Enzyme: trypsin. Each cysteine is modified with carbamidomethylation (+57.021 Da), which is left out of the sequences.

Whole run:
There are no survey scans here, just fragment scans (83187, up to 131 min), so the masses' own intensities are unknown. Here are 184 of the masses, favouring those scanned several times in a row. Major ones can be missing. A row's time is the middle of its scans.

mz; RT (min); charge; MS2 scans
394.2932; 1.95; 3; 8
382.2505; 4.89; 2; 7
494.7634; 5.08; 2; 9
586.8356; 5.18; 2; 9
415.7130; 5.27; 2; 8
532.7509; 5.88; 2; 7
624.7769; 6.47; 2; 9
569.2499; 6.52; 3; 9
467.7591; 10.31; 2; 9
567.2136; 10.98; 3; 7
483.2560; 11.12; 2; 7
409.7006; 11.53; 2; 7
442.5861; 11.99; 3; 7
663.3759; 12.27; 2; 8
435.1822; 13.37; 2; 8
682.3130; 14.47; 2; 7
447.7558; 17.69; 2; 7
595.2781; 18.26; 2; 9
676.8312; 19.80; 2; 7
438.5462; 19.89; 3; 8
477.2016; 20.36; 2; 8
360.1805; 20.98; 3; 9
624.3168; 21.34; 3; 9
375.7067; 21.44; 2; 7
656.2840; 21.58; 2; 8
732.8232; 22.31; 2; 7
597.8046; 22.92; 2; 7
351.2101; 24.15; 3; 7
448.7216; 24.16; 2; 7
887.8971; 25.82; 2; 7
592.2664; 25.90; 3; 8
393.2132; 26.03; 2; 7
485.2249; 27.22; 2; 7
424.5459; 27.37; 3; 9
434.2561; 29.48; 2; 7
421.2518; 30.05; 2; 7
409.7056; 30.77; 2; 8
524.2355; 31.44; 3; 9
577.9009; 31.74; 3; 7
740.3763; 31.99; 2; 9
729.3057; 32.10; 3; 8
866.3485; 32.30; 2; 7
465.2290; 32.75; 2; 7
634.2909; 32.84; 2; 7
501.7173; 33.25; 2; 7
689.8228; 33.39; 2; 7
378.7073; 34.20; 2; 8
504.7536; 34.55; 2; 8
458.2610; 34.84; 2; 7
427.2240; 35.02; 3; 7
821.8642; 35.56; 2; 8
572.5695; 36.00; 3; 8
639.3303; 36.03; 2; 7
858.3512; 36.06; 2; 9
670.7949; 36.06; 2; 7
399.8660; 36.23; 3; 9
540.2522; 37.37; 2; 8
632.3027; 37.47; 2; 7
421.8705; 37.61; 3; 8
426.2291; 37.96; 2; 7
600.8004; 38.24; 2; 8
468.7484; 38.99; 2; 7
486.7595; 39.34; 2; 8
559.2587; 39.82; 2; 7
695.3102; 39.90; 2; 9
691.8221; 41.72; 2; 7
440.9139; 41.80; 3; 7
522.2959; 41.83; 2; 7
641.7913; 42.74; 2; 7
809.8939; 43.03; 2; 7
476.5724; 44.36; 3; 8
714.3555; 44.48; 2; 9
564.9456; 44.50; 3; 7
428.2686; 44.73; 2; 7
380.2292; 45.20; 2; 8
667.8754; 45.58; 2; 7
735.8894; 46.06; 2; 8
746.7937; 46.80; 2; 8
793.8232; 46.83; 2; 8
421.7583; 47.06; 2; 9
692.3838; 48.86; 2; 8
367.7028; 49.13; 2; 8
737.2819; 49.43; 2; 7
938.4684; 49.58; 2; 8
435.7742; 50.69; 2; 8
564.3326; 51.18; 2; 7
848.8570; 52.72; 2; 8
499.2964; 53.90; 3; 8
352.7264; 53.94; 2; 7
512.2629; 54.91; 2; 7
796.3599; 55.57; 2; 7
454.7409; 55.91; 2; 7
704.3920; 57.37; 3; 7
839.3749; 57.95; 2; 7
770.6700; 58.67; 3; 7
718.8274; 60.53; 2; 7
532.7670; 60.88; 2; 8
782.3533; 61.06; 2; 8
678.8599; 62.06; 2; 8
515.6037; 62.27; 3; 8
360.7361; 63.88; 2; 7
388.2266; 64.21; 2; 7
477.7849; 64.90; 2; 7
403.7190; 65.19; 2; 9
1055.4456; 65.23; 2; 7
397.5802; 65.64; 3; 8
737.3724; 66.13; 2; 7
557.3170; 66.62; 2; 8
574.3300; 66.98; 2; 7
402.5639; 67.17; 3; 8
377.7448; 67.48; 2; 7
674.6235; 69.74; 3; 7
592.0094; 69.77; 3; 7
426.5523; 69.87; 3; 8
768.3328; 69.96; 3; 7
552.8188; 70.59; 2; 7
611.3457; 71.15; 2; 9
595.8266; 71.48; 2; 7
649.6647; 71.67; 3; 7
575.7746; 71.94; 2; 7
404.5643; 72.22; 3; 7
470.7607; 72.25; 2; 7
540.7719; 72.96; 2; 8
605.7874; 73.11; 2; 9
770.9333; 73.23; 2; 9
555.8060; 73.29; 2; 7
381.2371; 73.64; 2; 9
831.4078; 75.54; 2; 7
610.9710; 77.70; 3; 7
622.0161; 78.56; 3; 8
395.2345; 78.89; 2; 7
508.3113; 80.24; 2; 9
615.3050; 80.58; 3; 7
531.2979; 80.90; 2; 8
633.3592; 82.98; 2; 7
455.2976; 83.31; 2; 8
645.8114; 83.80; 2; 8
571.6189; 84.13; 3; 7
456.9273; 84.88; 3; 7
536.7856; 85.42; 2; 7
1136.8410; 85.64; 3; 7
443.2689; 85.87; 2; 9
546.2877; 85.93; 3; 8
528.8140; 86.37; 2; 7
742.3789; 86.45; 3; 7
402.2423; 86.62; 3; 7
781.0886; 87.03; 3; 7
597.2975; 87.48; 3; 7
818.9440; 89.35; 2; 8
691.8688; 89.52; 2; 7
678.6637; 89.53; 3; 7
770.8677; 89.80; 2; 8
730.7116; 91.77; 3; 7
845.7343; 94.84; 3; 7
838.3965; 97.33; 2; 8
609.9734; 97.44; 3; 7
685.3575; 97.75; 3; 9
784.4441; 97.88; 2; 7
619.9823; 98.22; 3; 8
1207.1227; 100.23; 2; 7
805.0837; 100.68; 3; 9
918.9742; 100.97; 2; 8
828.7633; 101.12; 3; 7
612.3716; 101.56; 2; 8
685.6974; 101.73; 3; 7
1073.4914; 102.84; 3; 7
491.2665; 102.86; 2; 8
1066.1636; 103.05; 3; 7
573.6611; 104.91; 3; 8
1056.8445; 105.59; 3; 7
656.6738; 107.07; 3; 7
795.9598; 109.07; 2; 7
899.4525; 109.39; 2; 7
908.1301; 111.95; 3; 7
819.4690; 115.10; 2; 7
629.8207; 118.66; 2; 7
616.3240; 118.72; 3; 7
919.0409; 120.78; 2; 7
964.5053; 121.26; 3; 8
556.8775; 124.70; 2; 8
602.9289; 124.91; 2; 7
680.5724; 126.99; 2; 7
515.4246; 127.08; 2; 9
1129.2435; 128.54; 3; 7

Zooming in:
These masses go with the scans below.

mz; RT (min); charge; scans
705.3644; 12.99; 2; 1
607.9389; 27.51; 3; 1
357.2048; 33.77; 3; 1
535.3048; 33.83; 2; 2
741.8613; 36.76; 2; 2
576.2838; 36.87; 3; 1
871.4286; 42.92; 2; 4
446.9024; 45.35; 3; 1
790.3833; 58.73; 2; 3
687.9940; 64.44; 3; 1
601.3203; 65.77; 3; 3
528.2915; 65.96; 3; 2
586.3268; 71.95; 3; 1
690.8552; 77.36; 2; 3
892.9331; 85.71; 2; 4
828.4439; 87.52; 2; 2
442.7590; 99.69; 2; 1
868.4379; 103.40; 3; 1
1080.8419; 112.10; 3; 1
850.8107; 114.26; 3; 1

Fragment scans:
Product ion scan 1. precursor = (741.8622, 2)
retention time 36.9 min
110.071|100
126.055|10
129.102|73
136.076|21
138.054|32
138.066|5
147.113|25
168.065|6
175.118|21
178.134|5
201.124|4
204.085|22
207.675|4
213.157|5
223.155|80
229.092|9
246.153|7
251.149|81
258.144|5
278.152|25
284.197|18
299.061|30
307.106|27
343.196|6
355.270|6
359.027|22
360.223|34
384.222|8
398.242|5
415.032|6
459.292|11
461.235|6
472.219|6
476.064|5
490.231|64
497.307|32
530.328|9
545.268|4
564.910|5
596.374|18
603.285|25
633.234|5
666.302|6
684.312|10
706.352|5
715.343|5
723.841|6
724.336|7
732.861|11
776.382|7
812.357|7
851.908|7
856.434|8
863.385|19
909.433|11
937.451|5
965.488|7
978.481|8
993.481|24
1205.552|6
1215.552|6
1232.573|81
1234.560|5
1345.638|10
Candidate: HLGSYLQGHPDMK
Reliability: very high, 99%
Peak assignments: 110.071 [immonium H], 129.102 [y1-H2O], 136.076 [immonium Y], 147.113 [y1], 223.155 [a2], 251.149 [b2], 258.144 [internal-LGS], 278.152 [y2], 472.219 [y4-H2O], 490.231 [y4], 603.285 [b11++], 666.302 [y6-H2O], 684.312 [y6], 732.861 [prec-H2O++], 812.357 [y7], 856.434 [b8], 965.488 [a9], 993.481 [b9], 1205.552 [b11], 1215.552 [y11-NH3], 1232.573 [y11], 1345.638 [y12]

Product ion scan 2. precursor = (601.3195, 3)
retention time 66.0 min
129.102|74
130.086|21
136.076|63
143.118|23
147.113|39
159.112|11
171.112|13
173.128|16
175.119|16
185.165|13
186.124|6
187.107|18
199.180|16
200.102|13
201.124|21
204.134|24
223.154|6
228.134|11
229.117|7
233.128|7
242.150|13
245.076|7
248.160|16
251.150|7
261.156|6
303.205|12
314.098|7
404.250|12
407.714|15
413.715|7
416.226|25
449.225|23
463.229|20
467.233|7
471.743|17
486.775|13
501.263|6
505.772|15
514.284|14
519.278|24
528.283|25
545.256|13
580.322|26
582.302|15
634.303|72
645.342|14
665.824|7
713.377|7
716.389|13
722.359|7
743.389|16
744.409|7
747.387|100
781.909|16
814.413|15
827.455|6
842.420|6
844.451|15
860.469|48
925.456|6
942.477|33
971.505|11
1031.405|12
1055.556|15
Candidate: SNKHIYAQIIDDTVGK
Reliability: very high, 99%
Peak assignments: 129.102 [y1-H2O], 130.086 [y1-NH3], 136.076 [immonium Y], 147.113 [y1], 173.128 [internal-TV-CO], 186.124 [y2-H2O], 187.107 [y2-NH3], 200.102 [internal-AQ], 201.124 [internal-TV], 204.134 [y2], 223.154 [internal-HI-CO], 229.117 [internal-ID], 242.150 [internal-QI], 251.150 [internal-HI], 303.205 [y3], 404.250 [y4], 407.714 [b7++], 449.225 [b4-H2O], 463.229 [b8-NH3++], 467.233 [b4], 471.743 [b8++], 501.263 [y5-H2O], 519.278 [y5], 528.283 [b9++], 580.322 [b5], 634.303 [y6], 743.389 [b6], 747.387 [y7], 814.413 [b7], 860.469 [y8], 925.456 [b8-NH3], 942.477 [b8], 971.505 [y9-NH3], 1055.556 [b9]

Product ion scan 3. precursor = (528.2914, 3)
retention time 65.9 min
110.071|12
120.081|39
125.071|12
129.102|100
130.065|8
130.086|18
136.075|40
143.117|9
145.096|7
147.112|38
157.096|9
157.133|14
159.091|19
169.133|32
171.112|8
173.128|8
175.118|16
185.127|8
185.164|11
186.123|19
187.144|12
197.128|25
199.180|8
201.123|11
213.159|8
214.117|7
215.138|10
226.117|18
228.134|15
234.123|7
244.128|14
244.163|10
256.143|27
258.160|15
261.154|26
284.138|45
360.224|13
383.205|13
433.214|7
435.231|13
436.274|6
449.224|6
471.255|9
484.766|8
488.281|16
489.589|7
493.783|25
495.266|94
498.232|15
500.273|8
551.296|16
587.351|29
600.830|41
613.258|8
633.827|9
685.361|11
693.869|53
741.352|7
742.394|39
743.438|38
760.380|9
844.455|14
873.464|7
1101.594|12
Candidate: VPWVDDKGVVQVNK
Reliability: very high, 99%
Peak assignments: 129.102 [y1-H2O], 130.086 [y1-NH3], 147.112 [y1], 157.096 [internal-GV], 159.091 [immonium W], 169.133 [a2], 186.123 [internal-KG], 197.128 [b2], 214.117 [internal-VN], 228.134 [internal-VQ], 244.128 [y2-NH3], 256.143 [internal-PW-CO], 261.154 [y2], 284.138 [internal-PW], 360.224 [y3], 383.205 [b3], 436.274 [y8++], 449.224 [b8++], 471.255 [y4-NH3], 488.281 [y4], 493.783 [y9++], 495.266 [y13+++], 498.232 [internal-PWVD], 551.296 [y10++], 587.351 [y5], 600.830 [y11++], 613.258 [internal-PWVDD], 685.361 [y12-NH3++], 693.869 [y12++], 741.352 [internal-PWVDDK], 742.394 [y13++], 743.438 [y7], 1101.594 [y10]

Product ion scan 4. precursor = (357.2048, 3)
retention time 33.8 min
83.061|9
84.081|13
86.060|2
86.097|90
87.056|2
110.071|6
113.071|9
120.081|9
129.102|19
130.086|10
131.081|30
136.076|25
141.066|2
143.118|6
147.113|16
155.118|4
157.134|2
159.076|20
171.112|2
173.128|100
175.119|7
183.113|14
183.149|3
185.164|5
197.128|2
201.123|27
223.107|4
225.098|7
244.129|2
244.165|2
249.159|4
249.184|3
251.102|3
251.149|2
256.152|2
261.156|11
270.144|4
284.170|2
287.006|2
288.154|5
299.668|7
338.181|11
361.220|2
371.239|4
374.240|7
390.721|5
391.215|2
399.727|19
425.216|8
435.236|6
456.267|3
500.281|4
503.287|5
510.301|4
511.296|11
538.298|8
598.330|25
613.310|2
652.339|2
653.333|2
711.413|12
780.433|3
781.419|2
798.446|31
Candidate: ASLSLSHINK
Reliability: very high, 99%
Peak assignments: 84.081 [immonium K-NH3], 86.097 [immonium L/I], 87.056 [immonium N], 110.071 [immonium H], 129.102 [y1-H2O], 130.086 [y1-NH3], 131.081 [y2++], 141.066 [b2-H2O], 147.113 [y1], 159.076 [b2], 173.128 [internal-SL-CO], 183.113 [internal-SL-H2O], 201.123 [internal-SL], 225.098 [internal-SH], 244.129 [y2-NH3], 244.165 [a3], 251.149 [internal-HI], 256.152 [y4++], 261.156 [y2], 270.144 [internal-SLS-H2O], 288.154 [internal-SLS], 299.668 [y5++], 338.181 [internal-LSH], 374.240 [y3], 390.721 [y7-H2O++], 391.215 [y7-NH3++], 399.727 [y7++], 425.216 [internal-SLSH], 456.267 [y8++], 511.296 [y4], 598.330 [y5], 711.413 [y6], 780.433 [y7-H2O], 781.419 [y7-NH3], 798.446 [y7]

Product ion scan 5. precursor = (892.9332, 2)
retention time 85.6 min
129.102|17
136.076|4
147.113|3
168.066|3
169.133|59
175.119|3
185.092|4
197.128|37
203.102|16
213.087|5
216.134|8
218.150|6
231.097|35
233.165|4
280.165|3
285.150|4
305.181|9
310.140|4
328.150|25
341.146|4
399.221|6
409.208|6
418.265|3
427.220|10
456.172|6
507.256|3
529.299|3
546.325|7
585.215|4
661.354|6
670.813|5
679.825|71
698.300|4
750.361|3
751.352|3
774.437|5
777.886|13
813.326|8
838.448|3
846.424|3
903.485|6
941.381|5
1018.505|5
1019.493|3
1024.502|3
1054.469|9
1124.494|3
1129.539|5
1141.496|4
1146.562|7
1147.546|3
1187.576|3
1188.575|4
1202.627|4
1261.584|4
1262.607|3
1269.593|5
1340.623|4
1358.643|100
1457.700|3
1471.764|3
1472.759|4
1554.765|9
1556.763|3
Candidate: TEPVPDQDELDQLSKA
Reliability: very high, 99%
Peak assignments: 169.133 [internal-PV-CO], 197.128 [internal-PV], 203.102 [a2], 213.087 [b2-H2O], 216.134 [internal-SK], 218.150 [y2], 231.097 [b2], 305.181 [y3], 310.140 [b3-H2O], 328.150 [b3], 341.146 [internal-PDQ], 399.221 [a4], 409.208 [b4-H2O], 418.265 [y4], 427.220 [b4], 456.172 [internal-PDQD], 529.299 [y5-NH3], 546.325 [y5], 585.215 [internal-PDQDE], 661.354 [y6], 679.825 [y12++], 698.300 [internal-PDQDEL], 774.437 [y7], 777.886 [y14++], 903.485 [y8], 1018.505 [y9], 1129.539 [y10-NH3], 1146.562 [y10], 1261.584 [y11], 1340.623 [y12-H2O], 1358.643 [y12], 1457.700 [y13], 1554.765 [y14]

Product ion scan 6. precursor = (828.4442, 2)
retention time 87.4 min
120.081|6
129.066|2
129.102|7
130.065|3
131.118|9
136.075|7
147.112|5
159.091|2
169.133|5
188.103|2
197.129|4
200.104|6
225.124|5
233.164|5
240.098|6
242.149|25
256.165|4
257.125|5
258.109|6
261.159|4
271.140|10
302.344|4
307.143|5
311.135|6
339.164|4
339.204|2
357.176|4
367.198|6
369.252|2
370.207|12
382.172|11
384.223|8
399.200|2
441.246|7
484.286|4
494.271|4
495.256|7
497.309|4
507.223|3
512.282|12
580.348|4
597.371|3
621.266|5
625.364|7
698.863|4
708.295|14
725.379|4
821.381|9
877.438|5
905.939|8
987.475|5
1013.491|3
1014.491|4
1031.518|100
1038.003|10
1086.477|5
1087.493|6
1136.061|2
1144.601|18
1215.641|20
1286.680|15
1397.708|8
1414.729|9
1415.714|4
Candidate: LQQAALPLLSNAECK
Reliability: very high, 99%
Peak assignments: 129.102 [y1-H2O], 147.112 [y1], 200.104 [internal-QA], 225.124 [b2-NH3], 242.149 [b2], 256.165 [internal-AAL], 257.125 [internal-QQ], 271.140 [internal-QAA], 307.143 [y2], 370.207 [b3], 384.223 [internal-QAAL], 399.200 [internal-QQAA], 441.246 [b4], 484.286 [a5], 494.271 [b5-H2O], 495.256 [b5-NH3], 507.223 [y4], 512.282 [b5], 597.371 [a6], 621.266 [y5], 625.364 [b6], 698.863 [y13-H2O++], 708.295 [y6], 821.381 [y7], 1014.491 [y9-NH3], 1031.518 [y9], 1144.601 [y10], 1215.641 [y11], 1286.680 [y12], 1397.708 [y13-NH3], 1414.729 [y13]

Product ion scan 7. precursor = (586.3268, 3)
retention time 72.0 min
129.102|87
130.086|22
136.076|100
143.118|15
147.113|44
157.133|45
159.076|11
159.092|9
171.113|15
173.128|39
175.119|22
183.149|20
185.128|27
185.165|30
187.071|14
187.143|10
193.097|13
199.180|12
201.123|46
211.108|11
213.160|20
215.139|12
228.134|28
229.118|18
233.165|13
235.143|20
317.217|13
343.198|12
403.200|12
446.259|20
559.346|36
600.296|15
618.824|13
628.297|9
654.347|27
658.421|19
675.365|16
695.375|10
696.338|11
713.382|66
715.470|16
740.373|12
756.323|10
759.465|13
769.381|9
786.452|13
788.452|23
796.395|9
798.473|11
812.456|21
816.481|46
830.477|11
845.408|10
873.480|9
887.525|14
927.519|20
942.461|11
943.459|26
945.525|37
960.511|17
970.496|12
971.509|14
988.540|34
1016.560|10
Candidate: IKEADGVVEGTVIEAVK
Reliability: very high, 99%
Peak assignments: 129.102 [y1-H2O], 130.086 [y1-NH3], 147.113 [y1], 317.217 [y3], 446.259 [y4], 559.346 [y5], 658.421 [y6], 695.375 [b7-H2O], 713.382 [b7], 759.465 [y7], 798.473 [y8-H2O], 812.456 [b8], 816.481 [y8], 927.519 [y9-H2O], 945.525 [y9]

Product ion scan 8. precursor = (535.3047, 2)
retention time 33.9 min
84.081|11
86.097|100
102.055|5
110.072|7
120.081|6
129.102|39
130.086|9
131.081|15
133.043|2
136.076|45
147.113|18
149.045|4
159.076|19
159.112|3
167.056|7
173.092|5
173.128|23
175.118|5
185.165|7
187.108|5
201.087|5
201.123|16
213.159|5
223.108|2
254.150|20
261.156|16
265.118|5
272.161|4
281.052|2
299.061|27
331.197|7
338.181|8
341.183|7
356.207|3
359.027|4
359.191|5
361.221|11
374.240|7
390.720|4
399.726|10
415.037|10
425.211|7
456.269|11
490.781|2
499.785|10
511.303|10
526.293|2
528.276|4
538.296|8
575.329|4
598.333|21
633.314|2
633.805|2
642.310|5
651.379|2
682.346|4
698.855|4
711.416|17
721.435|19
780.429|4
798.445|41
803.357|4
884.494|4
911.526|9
The same neutral mass as scan 4, at another charge and at about the same time. Shared peaks include scan 4's y2, y3, y4, y5, y6, y7, y7++ and y8++.
Candidate: ASLSLSHINK
Reliability: very high, 99%
Peak assignments: 84.081 [immonium K-NH3], 86.097 [immonium L/I], 110.072 [immonium H], 129.102 [y1-H2O], 130.086 [y1-NH3], 131.081 [a2], 147.113 [y1], 159.076 [b2], 173.128 [internal-SL-CO], 201.123 [internal-SL], 254.150 [b3-H2O], 261.156 [y2], 272.161 [b3], 331.197 [a4], 338.181 [internal-LSH], 341.183 [b4-H2O], 356.207 [y6++], 359.191 [b4], 374.240 [y3], 390.720 [y7-H2O++], 399.726 [y7++], 456.269 [y8++], 490.781 [y9-H2O++], 499.785 [y9++], 511.303 [y4], 526.293 [prec-H2O++], 598.333 [y5], 711.416 [y6], 780.429 [y7-H2O], 798.445 [y7], 911.526 [y8]

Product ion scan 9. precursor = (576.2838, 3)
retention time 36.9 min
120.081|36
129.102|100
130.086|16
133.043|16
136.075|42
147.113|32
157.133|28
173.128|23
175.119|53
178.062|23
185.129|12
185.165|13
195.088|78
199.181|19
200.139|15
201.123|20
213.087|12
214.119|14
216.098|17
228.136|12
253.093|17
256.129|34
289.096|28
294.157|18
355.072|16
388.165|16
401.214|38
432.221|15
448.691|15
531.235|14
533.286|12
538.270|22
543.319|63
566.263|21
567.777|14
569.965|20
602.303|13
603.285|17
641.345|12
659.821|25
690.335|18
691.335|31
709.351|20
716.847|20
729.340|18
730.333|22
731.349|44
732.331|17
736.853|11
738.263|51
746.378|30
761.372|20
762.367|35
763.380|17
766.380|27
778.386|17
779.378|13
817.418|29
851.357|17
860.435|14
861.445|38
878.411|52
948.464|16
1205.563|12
Candidate: GHVNIADAMAGEKGAER as its M+1 isotope
Reliability: very high, 99%
Peak assignments: 175.119 [y1], 195.088 [b2], 294.157 [b3], 432.221 [y4], 603.285 [y12++], 659.821 [y13++], 716.847 [y14++], 746.378 [y7], 766.380 [y15++], 778.386 [b8], 817.418 [y8], 948.464 [y9], 1205.563 [y12]

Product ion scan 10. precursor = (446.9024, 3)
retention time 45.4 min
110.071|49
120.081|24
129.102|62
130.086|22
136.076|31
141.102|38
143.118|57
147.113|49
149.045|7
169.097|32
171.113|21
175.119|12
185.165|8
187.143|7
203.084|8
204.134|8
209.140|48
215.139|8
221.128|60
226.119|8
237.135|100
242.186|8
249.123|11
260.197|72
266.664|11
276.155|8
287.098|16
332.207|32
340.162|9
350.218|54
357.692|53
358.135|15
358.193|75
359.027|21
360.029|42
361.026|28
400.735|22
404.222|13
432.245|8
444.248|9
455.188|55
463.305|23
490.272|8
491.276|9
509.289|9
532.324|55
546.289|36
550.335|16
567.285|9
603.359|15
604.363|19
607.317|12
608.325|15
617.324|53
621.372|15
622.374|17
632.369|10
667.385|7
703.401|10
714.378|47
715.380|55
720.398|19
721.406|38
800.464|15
Candidate: TFMASPATIDRK as its M+1 isotope
Reliability: high, 90%
Peak assignments: 120.081 [immonium F], 129.102 [y1-H2O], 130.086 [y1-NH3], 147.113 [y1], 221.128 [a2], 249.123 [b2], 400.735 [y7++], 444.248 [y8++], 632.369 [y5], 703.401 [y6], 800.464 [y7]

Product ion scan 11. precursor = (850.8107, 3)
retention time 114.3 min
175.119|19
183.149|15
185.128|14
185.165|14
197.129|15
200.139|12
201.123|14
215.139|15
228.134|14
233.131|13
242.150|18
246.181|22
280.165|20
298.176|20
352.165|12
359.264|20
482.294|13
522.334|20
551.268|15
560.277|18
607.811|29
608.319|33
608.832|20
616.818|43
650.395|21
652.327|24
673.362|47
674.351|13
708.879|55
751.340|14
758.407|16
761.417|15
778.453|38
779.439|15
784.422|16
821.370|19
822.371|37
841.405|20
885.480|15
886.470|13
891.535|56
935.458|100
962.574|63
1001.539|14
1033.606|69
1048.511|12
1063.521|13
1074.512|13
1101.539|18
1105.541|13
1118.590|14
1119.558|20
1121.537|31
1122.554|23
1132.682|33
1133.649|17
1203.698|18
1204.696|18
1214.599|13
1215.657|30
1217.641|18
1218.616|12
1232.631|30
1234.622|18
Candidate: GVDENHVAIPSLLAVAALQQYLVK as its M+2 isotope
Reliability: very high, 99%
Peak assignments: 185.128 [internal-AI], 201.123 [internal-SL], 242.150 [internal-LQ], 246.181 [y2], 280.165 [internal-IPS-H2O], 298.176 [internal-IPS], 359.264 [y3], 522.334 [y4], 551.268 [b11-H2O++], 560.277 [b11++], 607.811 [b12-H2O++], 616.818 [b12++], 650.395 [y5], 673.362 [b13++], 708.879 [b14++], 751.340 [b7], 758.407 [b15++], 761.417 [y6-NH3], 778.453 [y6], 822.371 [b8], 891.535 [y7], 935.458 [b9], 962.574 [y8], 1033.606 [y9], 1101.539 [b11-H2O], 1119.558 [b11], 1132.682 [y10], 1203.698 [y11], 1204.696 [y11 isotope], 1214.599 [b12-H2O], 1232.631 [b12]

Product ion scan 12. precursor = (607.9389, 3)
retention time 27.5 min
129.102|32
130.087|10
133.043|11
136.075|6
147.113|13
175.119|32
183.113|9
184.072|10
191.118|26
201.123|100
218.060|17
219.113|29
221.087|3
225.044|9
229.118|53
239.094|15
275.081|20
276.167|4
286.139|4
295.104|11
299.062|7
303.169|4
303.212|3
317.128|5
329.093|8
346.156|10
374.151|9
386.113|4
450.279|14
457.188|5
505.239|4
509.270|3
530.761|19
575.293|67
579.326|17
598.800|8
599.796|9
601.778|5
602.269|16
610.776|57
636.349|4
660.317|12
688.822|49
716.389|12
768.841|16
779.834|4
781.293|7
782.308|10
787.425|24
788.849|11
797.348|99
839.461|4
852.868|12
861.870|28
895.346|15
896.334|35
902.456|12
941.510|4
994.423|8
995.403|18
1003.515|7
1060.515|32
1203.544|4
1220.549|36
Candidate: VEGCGVCGTDAHEFKR
Reliability: very high, 99%
Peak assignments: 133.043 [immonium C(cam)], 175.119 [y1], 201.123 [a2], 218.060 [internal-GC], 229.118 [b2], 275.081 [internal-GCG], 286.139 [b3], 303.212 [y2], 317.128 [internal-CGV], 374.151 [internal-GCGV], 450.279 [y3], 530.761 [y9++], 579.326 [y4], 601.778 [y10-H2O++], 602.269 [b6], 610.776 [y10++], 660.317 [y11++], 688.822 [y12++], 716.389 [y5], 768.841 [y13++], 787.425 [y6], 797.348 [y14++], 852.868 [y15-H2O++], 861.870 [y15++], 902.456 [y7], 1060.515 [y9], 1220.549 [y10]

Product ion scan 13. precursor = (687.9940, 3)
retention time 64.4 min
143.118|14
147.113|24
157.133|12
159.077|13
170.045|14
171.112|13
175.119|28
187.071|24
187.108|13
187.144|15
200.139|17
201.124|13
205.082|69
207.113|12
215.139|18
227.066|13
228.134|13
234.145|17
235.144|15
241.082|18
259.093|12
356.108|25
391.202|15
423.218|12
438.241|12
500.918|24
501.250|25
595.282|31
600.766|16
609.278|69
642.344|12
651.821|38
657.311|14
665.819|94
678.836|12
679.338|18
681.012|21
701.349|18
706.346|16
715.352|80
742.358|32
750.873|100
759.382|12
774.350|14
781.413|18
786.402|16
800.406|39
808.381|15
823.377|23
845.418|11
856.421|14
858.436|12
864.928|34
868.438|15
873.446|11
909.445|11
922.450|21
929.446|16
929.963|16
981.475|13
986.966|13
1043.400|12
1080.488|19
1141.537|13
Candidate: CGSGPVHISGQHLVAVEEDA
Reliability: very high, 99%
Peak assignments: 143.118 [internal-VA-CO], 171.112 [internal-VA], 187.071 [y2-H2O], 201.124 [internal-IS], 205.082 [y2], 241.082 [internal-EE-H2O], 259.093 [internal-EE], 600.766 [b12-NH3++], 609.278 [b12++], 657.311 [b13-NH3++], 665.819 [b13++], 706.346 [b14-H2O++], 715.352 [b14++], 742.358 [b15-NH3++], 750.873 [b15++], 800.406 [b16++], 808.381 [b8], 845.418 [y8], 856.421 [b17-NH3++], 864.928 [b17++], 929.446 [b18++], 986.966 [b19++], 1080.488 [b11]

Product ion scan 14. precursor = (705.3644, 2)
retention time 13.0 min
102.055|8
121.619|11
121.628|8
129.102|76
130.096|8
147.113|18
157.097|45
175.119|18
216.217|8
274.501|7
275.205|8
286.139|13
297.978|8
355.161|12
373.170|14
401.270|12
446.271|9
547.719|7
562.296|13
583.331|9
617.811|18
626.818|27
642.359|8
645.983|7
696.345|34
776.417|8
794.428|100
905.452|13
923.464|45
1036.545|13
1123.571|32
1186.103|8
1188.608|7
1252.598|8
Candidate: GVESIEPNHGNKK as its M+1 isotope
Reliability: very high, 99%
Peak assignments: 102.055 [immonium E], 129.102 [a2], 147.113 [y1], 157.097 [b2], 275.205 [y2], 286.139 [b3], 355.161 [b4-H2O], 373.170 [b4], 446.271 [y4], 562.296 [y10++], 583.331 [y5], 617.811 [y11-H2O++], 626.818 [y11++], 696.345 [prec-NH3++], 794.428 [y7], 905.452 [y8-H2O], 923.464 [y8], 1036.545 [y9], 1123.571 [y10]

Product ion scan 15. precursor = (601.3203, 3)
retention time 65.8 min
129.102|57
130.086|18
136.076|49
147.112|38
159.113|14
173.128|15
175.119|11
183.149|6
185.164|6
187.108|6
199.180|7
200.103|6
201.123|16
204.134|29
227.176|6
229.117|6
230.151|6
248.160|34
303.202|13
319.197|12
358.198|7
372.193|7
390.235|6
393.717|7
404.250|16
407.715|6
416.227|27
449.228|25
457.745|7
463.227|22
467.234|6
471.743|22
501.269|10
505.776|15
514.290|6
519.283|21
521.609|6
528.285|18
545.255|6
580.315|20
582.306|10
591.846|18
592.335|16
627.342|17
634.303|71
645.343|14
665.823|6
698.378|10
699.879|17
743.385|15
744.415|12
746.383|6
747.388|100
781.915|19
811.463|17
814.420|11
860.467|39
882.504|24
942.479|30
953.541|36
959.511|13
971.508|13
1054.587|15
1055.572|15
The same precursor as scan 2 and at about the same time. Shared peaks include that scan's y1, y2, y3, y4, y5, y6, y7 and y8.
Candidate: SNKHIYAQIIDDTVGK
Reliability: very high, 99%
Peak assignments: 129.102 [y1-H2O], 130.086 [y1-NH3], 136.076 [immonium Y], 147.112 [y1], 173.128 [internal-TV-CO], 187.108 [y2-NH3], 199.180 [internal-II-CO], 200.103 [internal-AQ], 201.123 [internal-TV], 204.134 [y2], 227.176 [internal-II], 229.117 [internal-ID], 303.202 [y3], 372.193 [b6++], 404.250 [y4], 407.715 [b7++], 449.228 [b4-H2O], 463.227 [b8-NH3++], 467.234 [b4], 471.743 [b8++], 501.269 [y5-H2O], 519.283 [y5], 528.285 [b9++], 580.315 [b5], 634.303 [y6], 743.385 [b6], 747.388 [y7], 814.420 [b7], 860.467 [y8], 942.479 [b8], 971.508 [y9-NH3], 1055.572 [b9]

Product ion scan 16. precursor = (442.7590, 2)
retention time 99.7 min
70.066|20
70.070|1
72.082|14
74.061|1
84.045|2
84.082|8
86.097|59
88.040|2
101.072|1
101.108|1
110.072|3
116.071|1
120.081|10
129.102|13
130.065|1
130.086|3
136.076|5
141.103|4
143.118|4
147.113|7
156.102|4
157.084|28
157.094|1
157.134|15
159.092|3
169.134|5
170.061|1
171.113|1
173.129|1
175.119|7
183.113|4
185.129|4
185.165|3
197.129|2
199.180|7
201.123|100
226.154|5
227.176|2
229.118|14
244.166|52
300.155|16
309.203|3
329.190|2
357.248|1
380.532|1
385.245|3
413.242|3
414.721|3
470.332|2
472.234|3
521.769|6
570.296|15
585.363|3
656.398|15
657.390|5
Candidate: ALDDLLPK
Reliability: very high, 99%
Peak assignments: 70.066 [immonium P], 84.082 [immonium K-NH3], 86.097 [immonium L/I], 88.040 [immonium D], 101.108 [immonium K], 129.102 [y1-H2O], 130.086 [y1-NH3], 147.113 [y1], 157.134 [a2], 185.129 [b2], 226.154 [y2-H2O], 244.166 [y2], 300.155 [b3], 357.248 [y3], 470.332 [y4], 585.363 [y5]

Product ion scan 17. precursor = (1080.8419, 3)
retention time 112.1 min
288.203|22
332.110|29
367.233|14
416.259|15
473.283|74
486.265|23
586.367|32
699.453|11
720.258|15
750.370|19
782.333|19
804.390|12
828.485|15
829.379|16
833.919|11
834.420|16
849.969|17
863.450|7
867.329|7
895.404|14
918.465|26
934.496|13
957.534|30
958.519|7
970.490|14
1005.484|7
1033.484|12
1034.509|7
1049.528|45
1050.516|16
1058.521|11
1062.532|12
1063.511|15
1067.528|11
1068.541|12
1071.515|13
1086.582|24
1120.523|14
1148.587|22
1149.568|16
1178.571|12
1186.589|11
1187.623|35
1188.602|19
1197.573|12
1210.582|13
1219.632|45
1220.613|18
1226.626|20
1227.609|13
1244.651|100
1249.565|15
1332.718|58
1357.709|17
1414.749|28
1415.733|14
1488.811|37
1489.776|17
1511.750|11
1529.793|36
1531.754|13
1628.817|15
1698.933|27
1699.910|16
Candidate: CDSASAQFQSEETGLVDGIGTEEEILGQIR as its M+1 isotope
Reliability: very high, 98%
Peak assignments: 288.203 [y2], 416.259 [y3], 473.283 [y4], 586.367 [y5], 699.453 [y6], 720.258 [b7], 828.485 [y7], 867.329 [b8], 957.534 [y8], 1086.582 [y9], 1178.571 [y22-NH3++], 1187.623 [y10], 1226.626 [y11-H2O], 1227.609 [y11-NH3], 1244.651 [y11], 1357.709 [y12], 1414.749 [y13], 1511.750 [y14-H2O], 1529.793 [y14], 1531.754 [y29-NH3++], 1628.817 [y15]

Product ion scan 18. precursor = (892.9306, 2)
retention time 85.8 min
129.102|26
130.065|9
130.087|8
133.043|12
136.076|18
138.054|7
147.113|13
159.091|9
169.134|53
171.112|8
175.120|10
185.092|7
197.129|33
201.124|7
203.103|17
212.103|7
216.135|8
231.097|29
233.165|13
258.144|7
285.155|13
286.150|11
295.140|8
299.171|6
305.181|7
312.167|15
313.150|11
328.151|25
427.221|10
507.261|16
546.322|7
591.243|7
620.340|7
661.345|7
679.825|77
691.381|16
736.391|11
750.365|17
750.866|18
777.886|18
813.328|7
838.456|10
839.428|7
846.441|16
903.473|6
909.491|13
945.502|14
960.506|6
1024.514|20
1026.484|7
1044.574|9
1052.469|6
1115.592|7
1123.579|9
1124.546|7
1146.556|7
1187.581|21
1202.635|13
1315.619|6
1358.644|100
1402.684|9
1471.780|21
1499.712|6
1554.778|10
Same precursor as scan 5 and at about the same time. The peaks in common include scan 5's y5, y6, y8, y10, y12, y12++, y14 and y14++.
Candidate: TEPVPDQDELDQLSKA
Reliability: very high, 99%
Peak assignments: 201.124 [y2-NH3], 203.103 [a2], 231.097 [b2], 305.181 [y3], 328.151 [b3], 427.221 [b4], 546.322 [y5], 661.345 [y6], 679.825 [y12++], 777.886 [y14++], 903.473 [y8], 1146.556 [y10], 1358.644 [y12], 1554.778 [y14]

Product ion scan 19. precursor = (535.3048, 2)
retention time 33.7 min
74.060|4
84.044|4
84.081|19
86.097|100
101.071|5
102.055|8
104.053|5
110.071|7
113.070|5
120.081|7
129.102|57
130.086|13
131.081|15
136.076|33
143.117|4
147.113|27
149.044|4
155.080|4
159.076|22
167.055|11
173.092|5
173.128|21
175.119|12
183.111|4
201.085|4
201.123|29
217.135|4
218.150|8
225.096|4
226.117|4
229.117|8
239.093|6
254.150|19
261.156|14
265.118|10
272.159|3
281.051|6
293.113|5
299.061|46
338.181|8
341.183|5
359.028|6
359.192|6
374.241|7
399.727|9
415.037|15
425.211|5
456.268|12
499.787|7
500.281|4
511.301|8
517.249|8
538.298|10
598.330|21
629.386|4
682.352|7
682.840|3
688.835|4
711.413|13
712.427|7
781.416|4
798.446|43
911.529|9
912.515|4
The same precursor as scan 8 and at about the same time. The peaks in common include that scan's y4, y5, y6, y7, y7++, y8, y8++ and y9++.
Candidate: ASLSLSHINK
Reliability: very high, 99%
Peak assignments: 84.081 [immonium K-NH3], 86.097 [immonium L/I], 110.071 [immonium H], 129.102 [y1-H2O], 130.086 [y1-NH3], 131.081 [a2], 147.113 [y1], 159.076 [b2], 173.128 [internal-SL-CO], 183.111 [internal-SL-H2O], 201.123 [internal-SL], 225.096 [internal-SH], 254.150 [b3-H2O], 261.156 [y2], 272.159 [b3], 338.181 [internal-LSH], 341.183 [b4-H2O], 359.192 [b4], 374.241 [y3], 399.727 [y7++], 425.211 [internal-SLSH], 456.268 [y8++], 499.787 [y9++], 511.301 [y4], 598.330 [y5], 711.413 [y6], 781.416 [y7-NH3], 798.446 [y7], 911.529 [y8]

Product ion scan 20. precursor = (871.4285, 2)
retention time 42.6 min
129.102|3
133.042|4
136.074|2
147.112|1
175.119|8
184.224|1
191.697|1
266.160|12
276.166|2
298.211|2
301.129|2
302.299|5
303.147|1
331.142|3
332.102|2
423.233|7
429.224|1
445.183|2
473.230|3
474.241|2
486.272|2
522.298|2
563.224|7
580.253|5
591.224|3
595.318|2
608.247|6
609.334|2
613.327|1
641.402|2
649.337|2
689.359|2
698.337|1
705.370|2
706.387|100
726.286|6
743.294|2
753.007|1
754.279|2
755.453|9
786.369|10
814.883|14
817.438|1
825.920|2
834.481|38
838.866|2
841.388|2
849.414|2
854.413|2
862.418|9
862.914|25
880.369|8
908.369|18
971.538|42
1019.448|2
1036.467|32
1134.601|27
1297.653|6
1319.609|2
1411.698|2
Candidate: LGCNYYHKPSVFTR
Reliability: very high, 99%
Peak assignments: 133.042 [immonium C(cam)], 136.074 [immonium Y], 175.119 [y1], 266.160 [internal-HK], 276.166 [y2], 301.129 [internal-YH], 303.147 [a3], 331.142 [b3], 332.102 [internal-GCN], 423.233 [y3], 429.224 [internal-YHK], 445.183 [b4], 486.272 [y8++], 522.298 [y4], 580.253 [a5], 591.224 [b5-NH3], 608.247 [b5], 609.334 [y5], 649.337 [y10++], 689.359 [y6-NH3], 706.387 [y6], 754.279 [b6-NH3], 786.369 [y12++], 814.883 [y13++], 834.481 [y7], 862.418 [prec-H2O++], 862.914 [prec-NH3++], 880.369 [a7], 908.369 [b7], 971.538 [y8], 1019.448 [b8-NH3], 1036.467 [b8], 1134.601 [y9], 1297.653 [y10], 1319.609 [b11], 1411.698 [y11]

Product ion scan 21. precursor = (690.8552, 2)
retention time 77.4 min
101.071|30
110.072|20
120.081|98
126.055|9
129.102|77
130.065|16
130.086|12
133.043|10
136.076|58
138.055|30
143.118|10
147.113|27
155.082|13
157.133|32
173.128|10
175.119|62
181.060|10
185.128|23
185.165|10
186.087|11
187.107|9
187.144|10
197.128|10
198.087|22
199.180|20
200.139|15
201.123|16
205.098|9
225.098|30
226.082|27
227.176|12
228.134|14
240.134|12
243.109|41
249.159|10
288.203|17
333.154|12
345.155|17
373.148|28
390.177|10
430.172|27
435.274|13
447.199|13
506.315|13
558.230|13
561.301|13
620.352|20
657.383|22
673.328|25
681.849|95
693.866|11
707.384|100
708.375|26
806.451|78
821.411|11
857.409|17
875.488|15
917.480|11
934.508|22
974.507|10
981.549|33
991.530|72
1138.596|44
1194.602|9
Candidate: unknown

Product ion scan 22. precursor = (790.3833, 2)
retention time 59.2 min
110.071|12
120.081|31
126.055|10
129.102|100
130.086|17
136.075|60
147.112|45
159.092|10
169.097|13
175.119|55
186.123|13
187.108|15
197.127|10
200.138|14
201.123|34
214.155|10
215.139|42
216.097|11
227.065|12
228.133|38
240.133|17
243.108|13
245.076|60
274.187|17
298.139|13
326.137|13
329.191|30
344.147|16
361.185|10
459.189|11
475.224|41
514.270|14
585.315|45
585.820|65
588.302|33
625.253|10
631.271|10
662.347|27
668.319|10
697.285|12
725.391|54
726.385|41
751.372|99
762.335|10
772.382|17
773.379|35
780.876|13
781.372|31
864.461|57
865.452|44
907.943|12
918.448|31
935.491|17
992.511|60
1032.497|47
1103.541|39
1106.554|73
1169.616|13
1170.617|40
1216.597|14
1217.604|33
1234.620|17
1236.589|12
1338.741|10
Candidate: EDVQNGAIYINGER as its M+2 isotope
Reliability: very high, 99%
Peak assignments: 136.075 [immonium Y], 175.119 [y1], 200.138 [internal-VQ-CO], 227.065 [b2-H2O], 228.133 [internal-VQ], 243.108 [internal-QN], 245.076 [b2], 326.137 [b3-H2O], 344.147 [b3], 361.185 [y3], 475.224 [y4], 588.302 [y5], 625.253 [b6-H2O], 697.285 [b7-NH3], 751.372 [y6], 780.876 [prec-NH3++], 781.372 [prec-NH3++ isotope], 864.461 [y7], 935.491 [y8], 992.511 [y9], 1103.541 [b10], 1106.554 [y10], 1216.597 [y11-H2O], 1217.604 [b11], 1234.620 [y11]

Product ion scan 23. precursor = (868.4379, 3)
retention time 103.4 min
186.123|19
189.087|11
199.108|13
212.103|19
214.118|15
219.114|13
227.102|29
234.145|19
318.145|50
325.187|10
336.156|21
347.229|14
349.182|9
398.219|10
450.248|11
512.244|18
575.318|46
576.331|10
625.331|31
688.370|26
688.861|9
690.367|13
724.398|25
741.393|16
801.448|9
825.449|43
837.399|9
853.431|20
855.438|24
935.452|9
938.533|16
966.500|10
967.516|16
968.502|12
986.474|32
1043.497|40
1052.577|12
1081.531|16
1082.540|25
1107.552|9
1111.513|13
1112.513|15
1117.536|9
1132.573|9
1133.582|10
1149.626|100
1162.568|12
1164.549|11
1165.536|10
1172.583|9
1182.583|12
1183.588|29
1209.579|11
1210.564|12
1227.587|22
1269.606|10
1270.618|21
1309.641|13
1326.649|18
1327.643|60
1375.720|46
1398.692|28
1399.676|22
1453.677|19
Candidate: FLHTLENM[+15.9949]GPAPEPNLTVLYSSR as its M+1 isotope
Reliability: high, 90%
Peak assignments: 199.108 [internal-PE-CO], 212.103 [internal-PN], 227.102 [internal-PE], 325.187 [internal-PNL], 349.182 [y3], 398.219 [b3], 512.244 [y4], 575.318 [y10++], 625.331 [y5], 688.370 [y12++], 724.398 [y6], 741.393 [b6], 825.449 [y7], 855.438 [b7], 938.533 [y8], 1052.577 [y9], 1149.626 [y10], 1162.568 [b21-NH3++], 1209.579 [b11-H2O], 1210.564 [b11-NH3], 1227.587 [b11], 1375.720 [y12], 1453.677 [b13]

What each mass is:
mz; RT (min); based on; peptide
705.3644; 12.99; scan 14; GVESIEPNHGNKK as its M+1 isotope
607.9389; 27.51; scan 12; VEGCGVCGTDAHEFKR
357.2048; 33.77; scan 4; ASLSLSHINK
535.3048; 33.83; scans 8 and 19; ASLSLSHINK
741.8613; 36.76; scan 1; HLGSYLQGHPDMK
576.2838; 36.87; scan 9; GHVNIADAMAGEKGAER as its M+1 isotope
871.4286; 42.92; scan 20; LGCNYYHKPSVFTR
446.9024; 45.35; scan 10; TFMASPATIDRK as its M+1 isotope
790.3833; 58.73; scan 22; EDVQNGAIYINGER as its M+2 isotope
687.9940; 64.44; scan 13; CGSGPVHISGQHLVAVEEDA
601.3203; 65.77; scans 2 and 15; SNKHIYAQIIDDTVGK
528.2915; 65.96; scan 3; VPWVDDKGVVQVNK
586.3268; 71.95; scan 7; IKEADGVVEGTVIEAVK
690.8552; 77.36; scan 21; unknown
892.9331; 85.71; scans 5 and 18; TEPVPDQDELDQLSKA
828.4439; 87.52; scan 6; LQQAALPLLSNAECK
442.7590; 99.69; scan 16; ALDDLLPK
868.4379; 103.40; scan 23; FLHTLENM[+15.9949]GPAPEPNLTVLYSSR as its M+1 isotope
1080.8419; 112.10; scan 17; CDSASAQFQSEETGLVDGIGTEEEILGQIR as its M+1 isotope
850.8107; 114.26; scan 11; GVDENHVAIPSLLAVAALQQYLVK as its M+2 isotope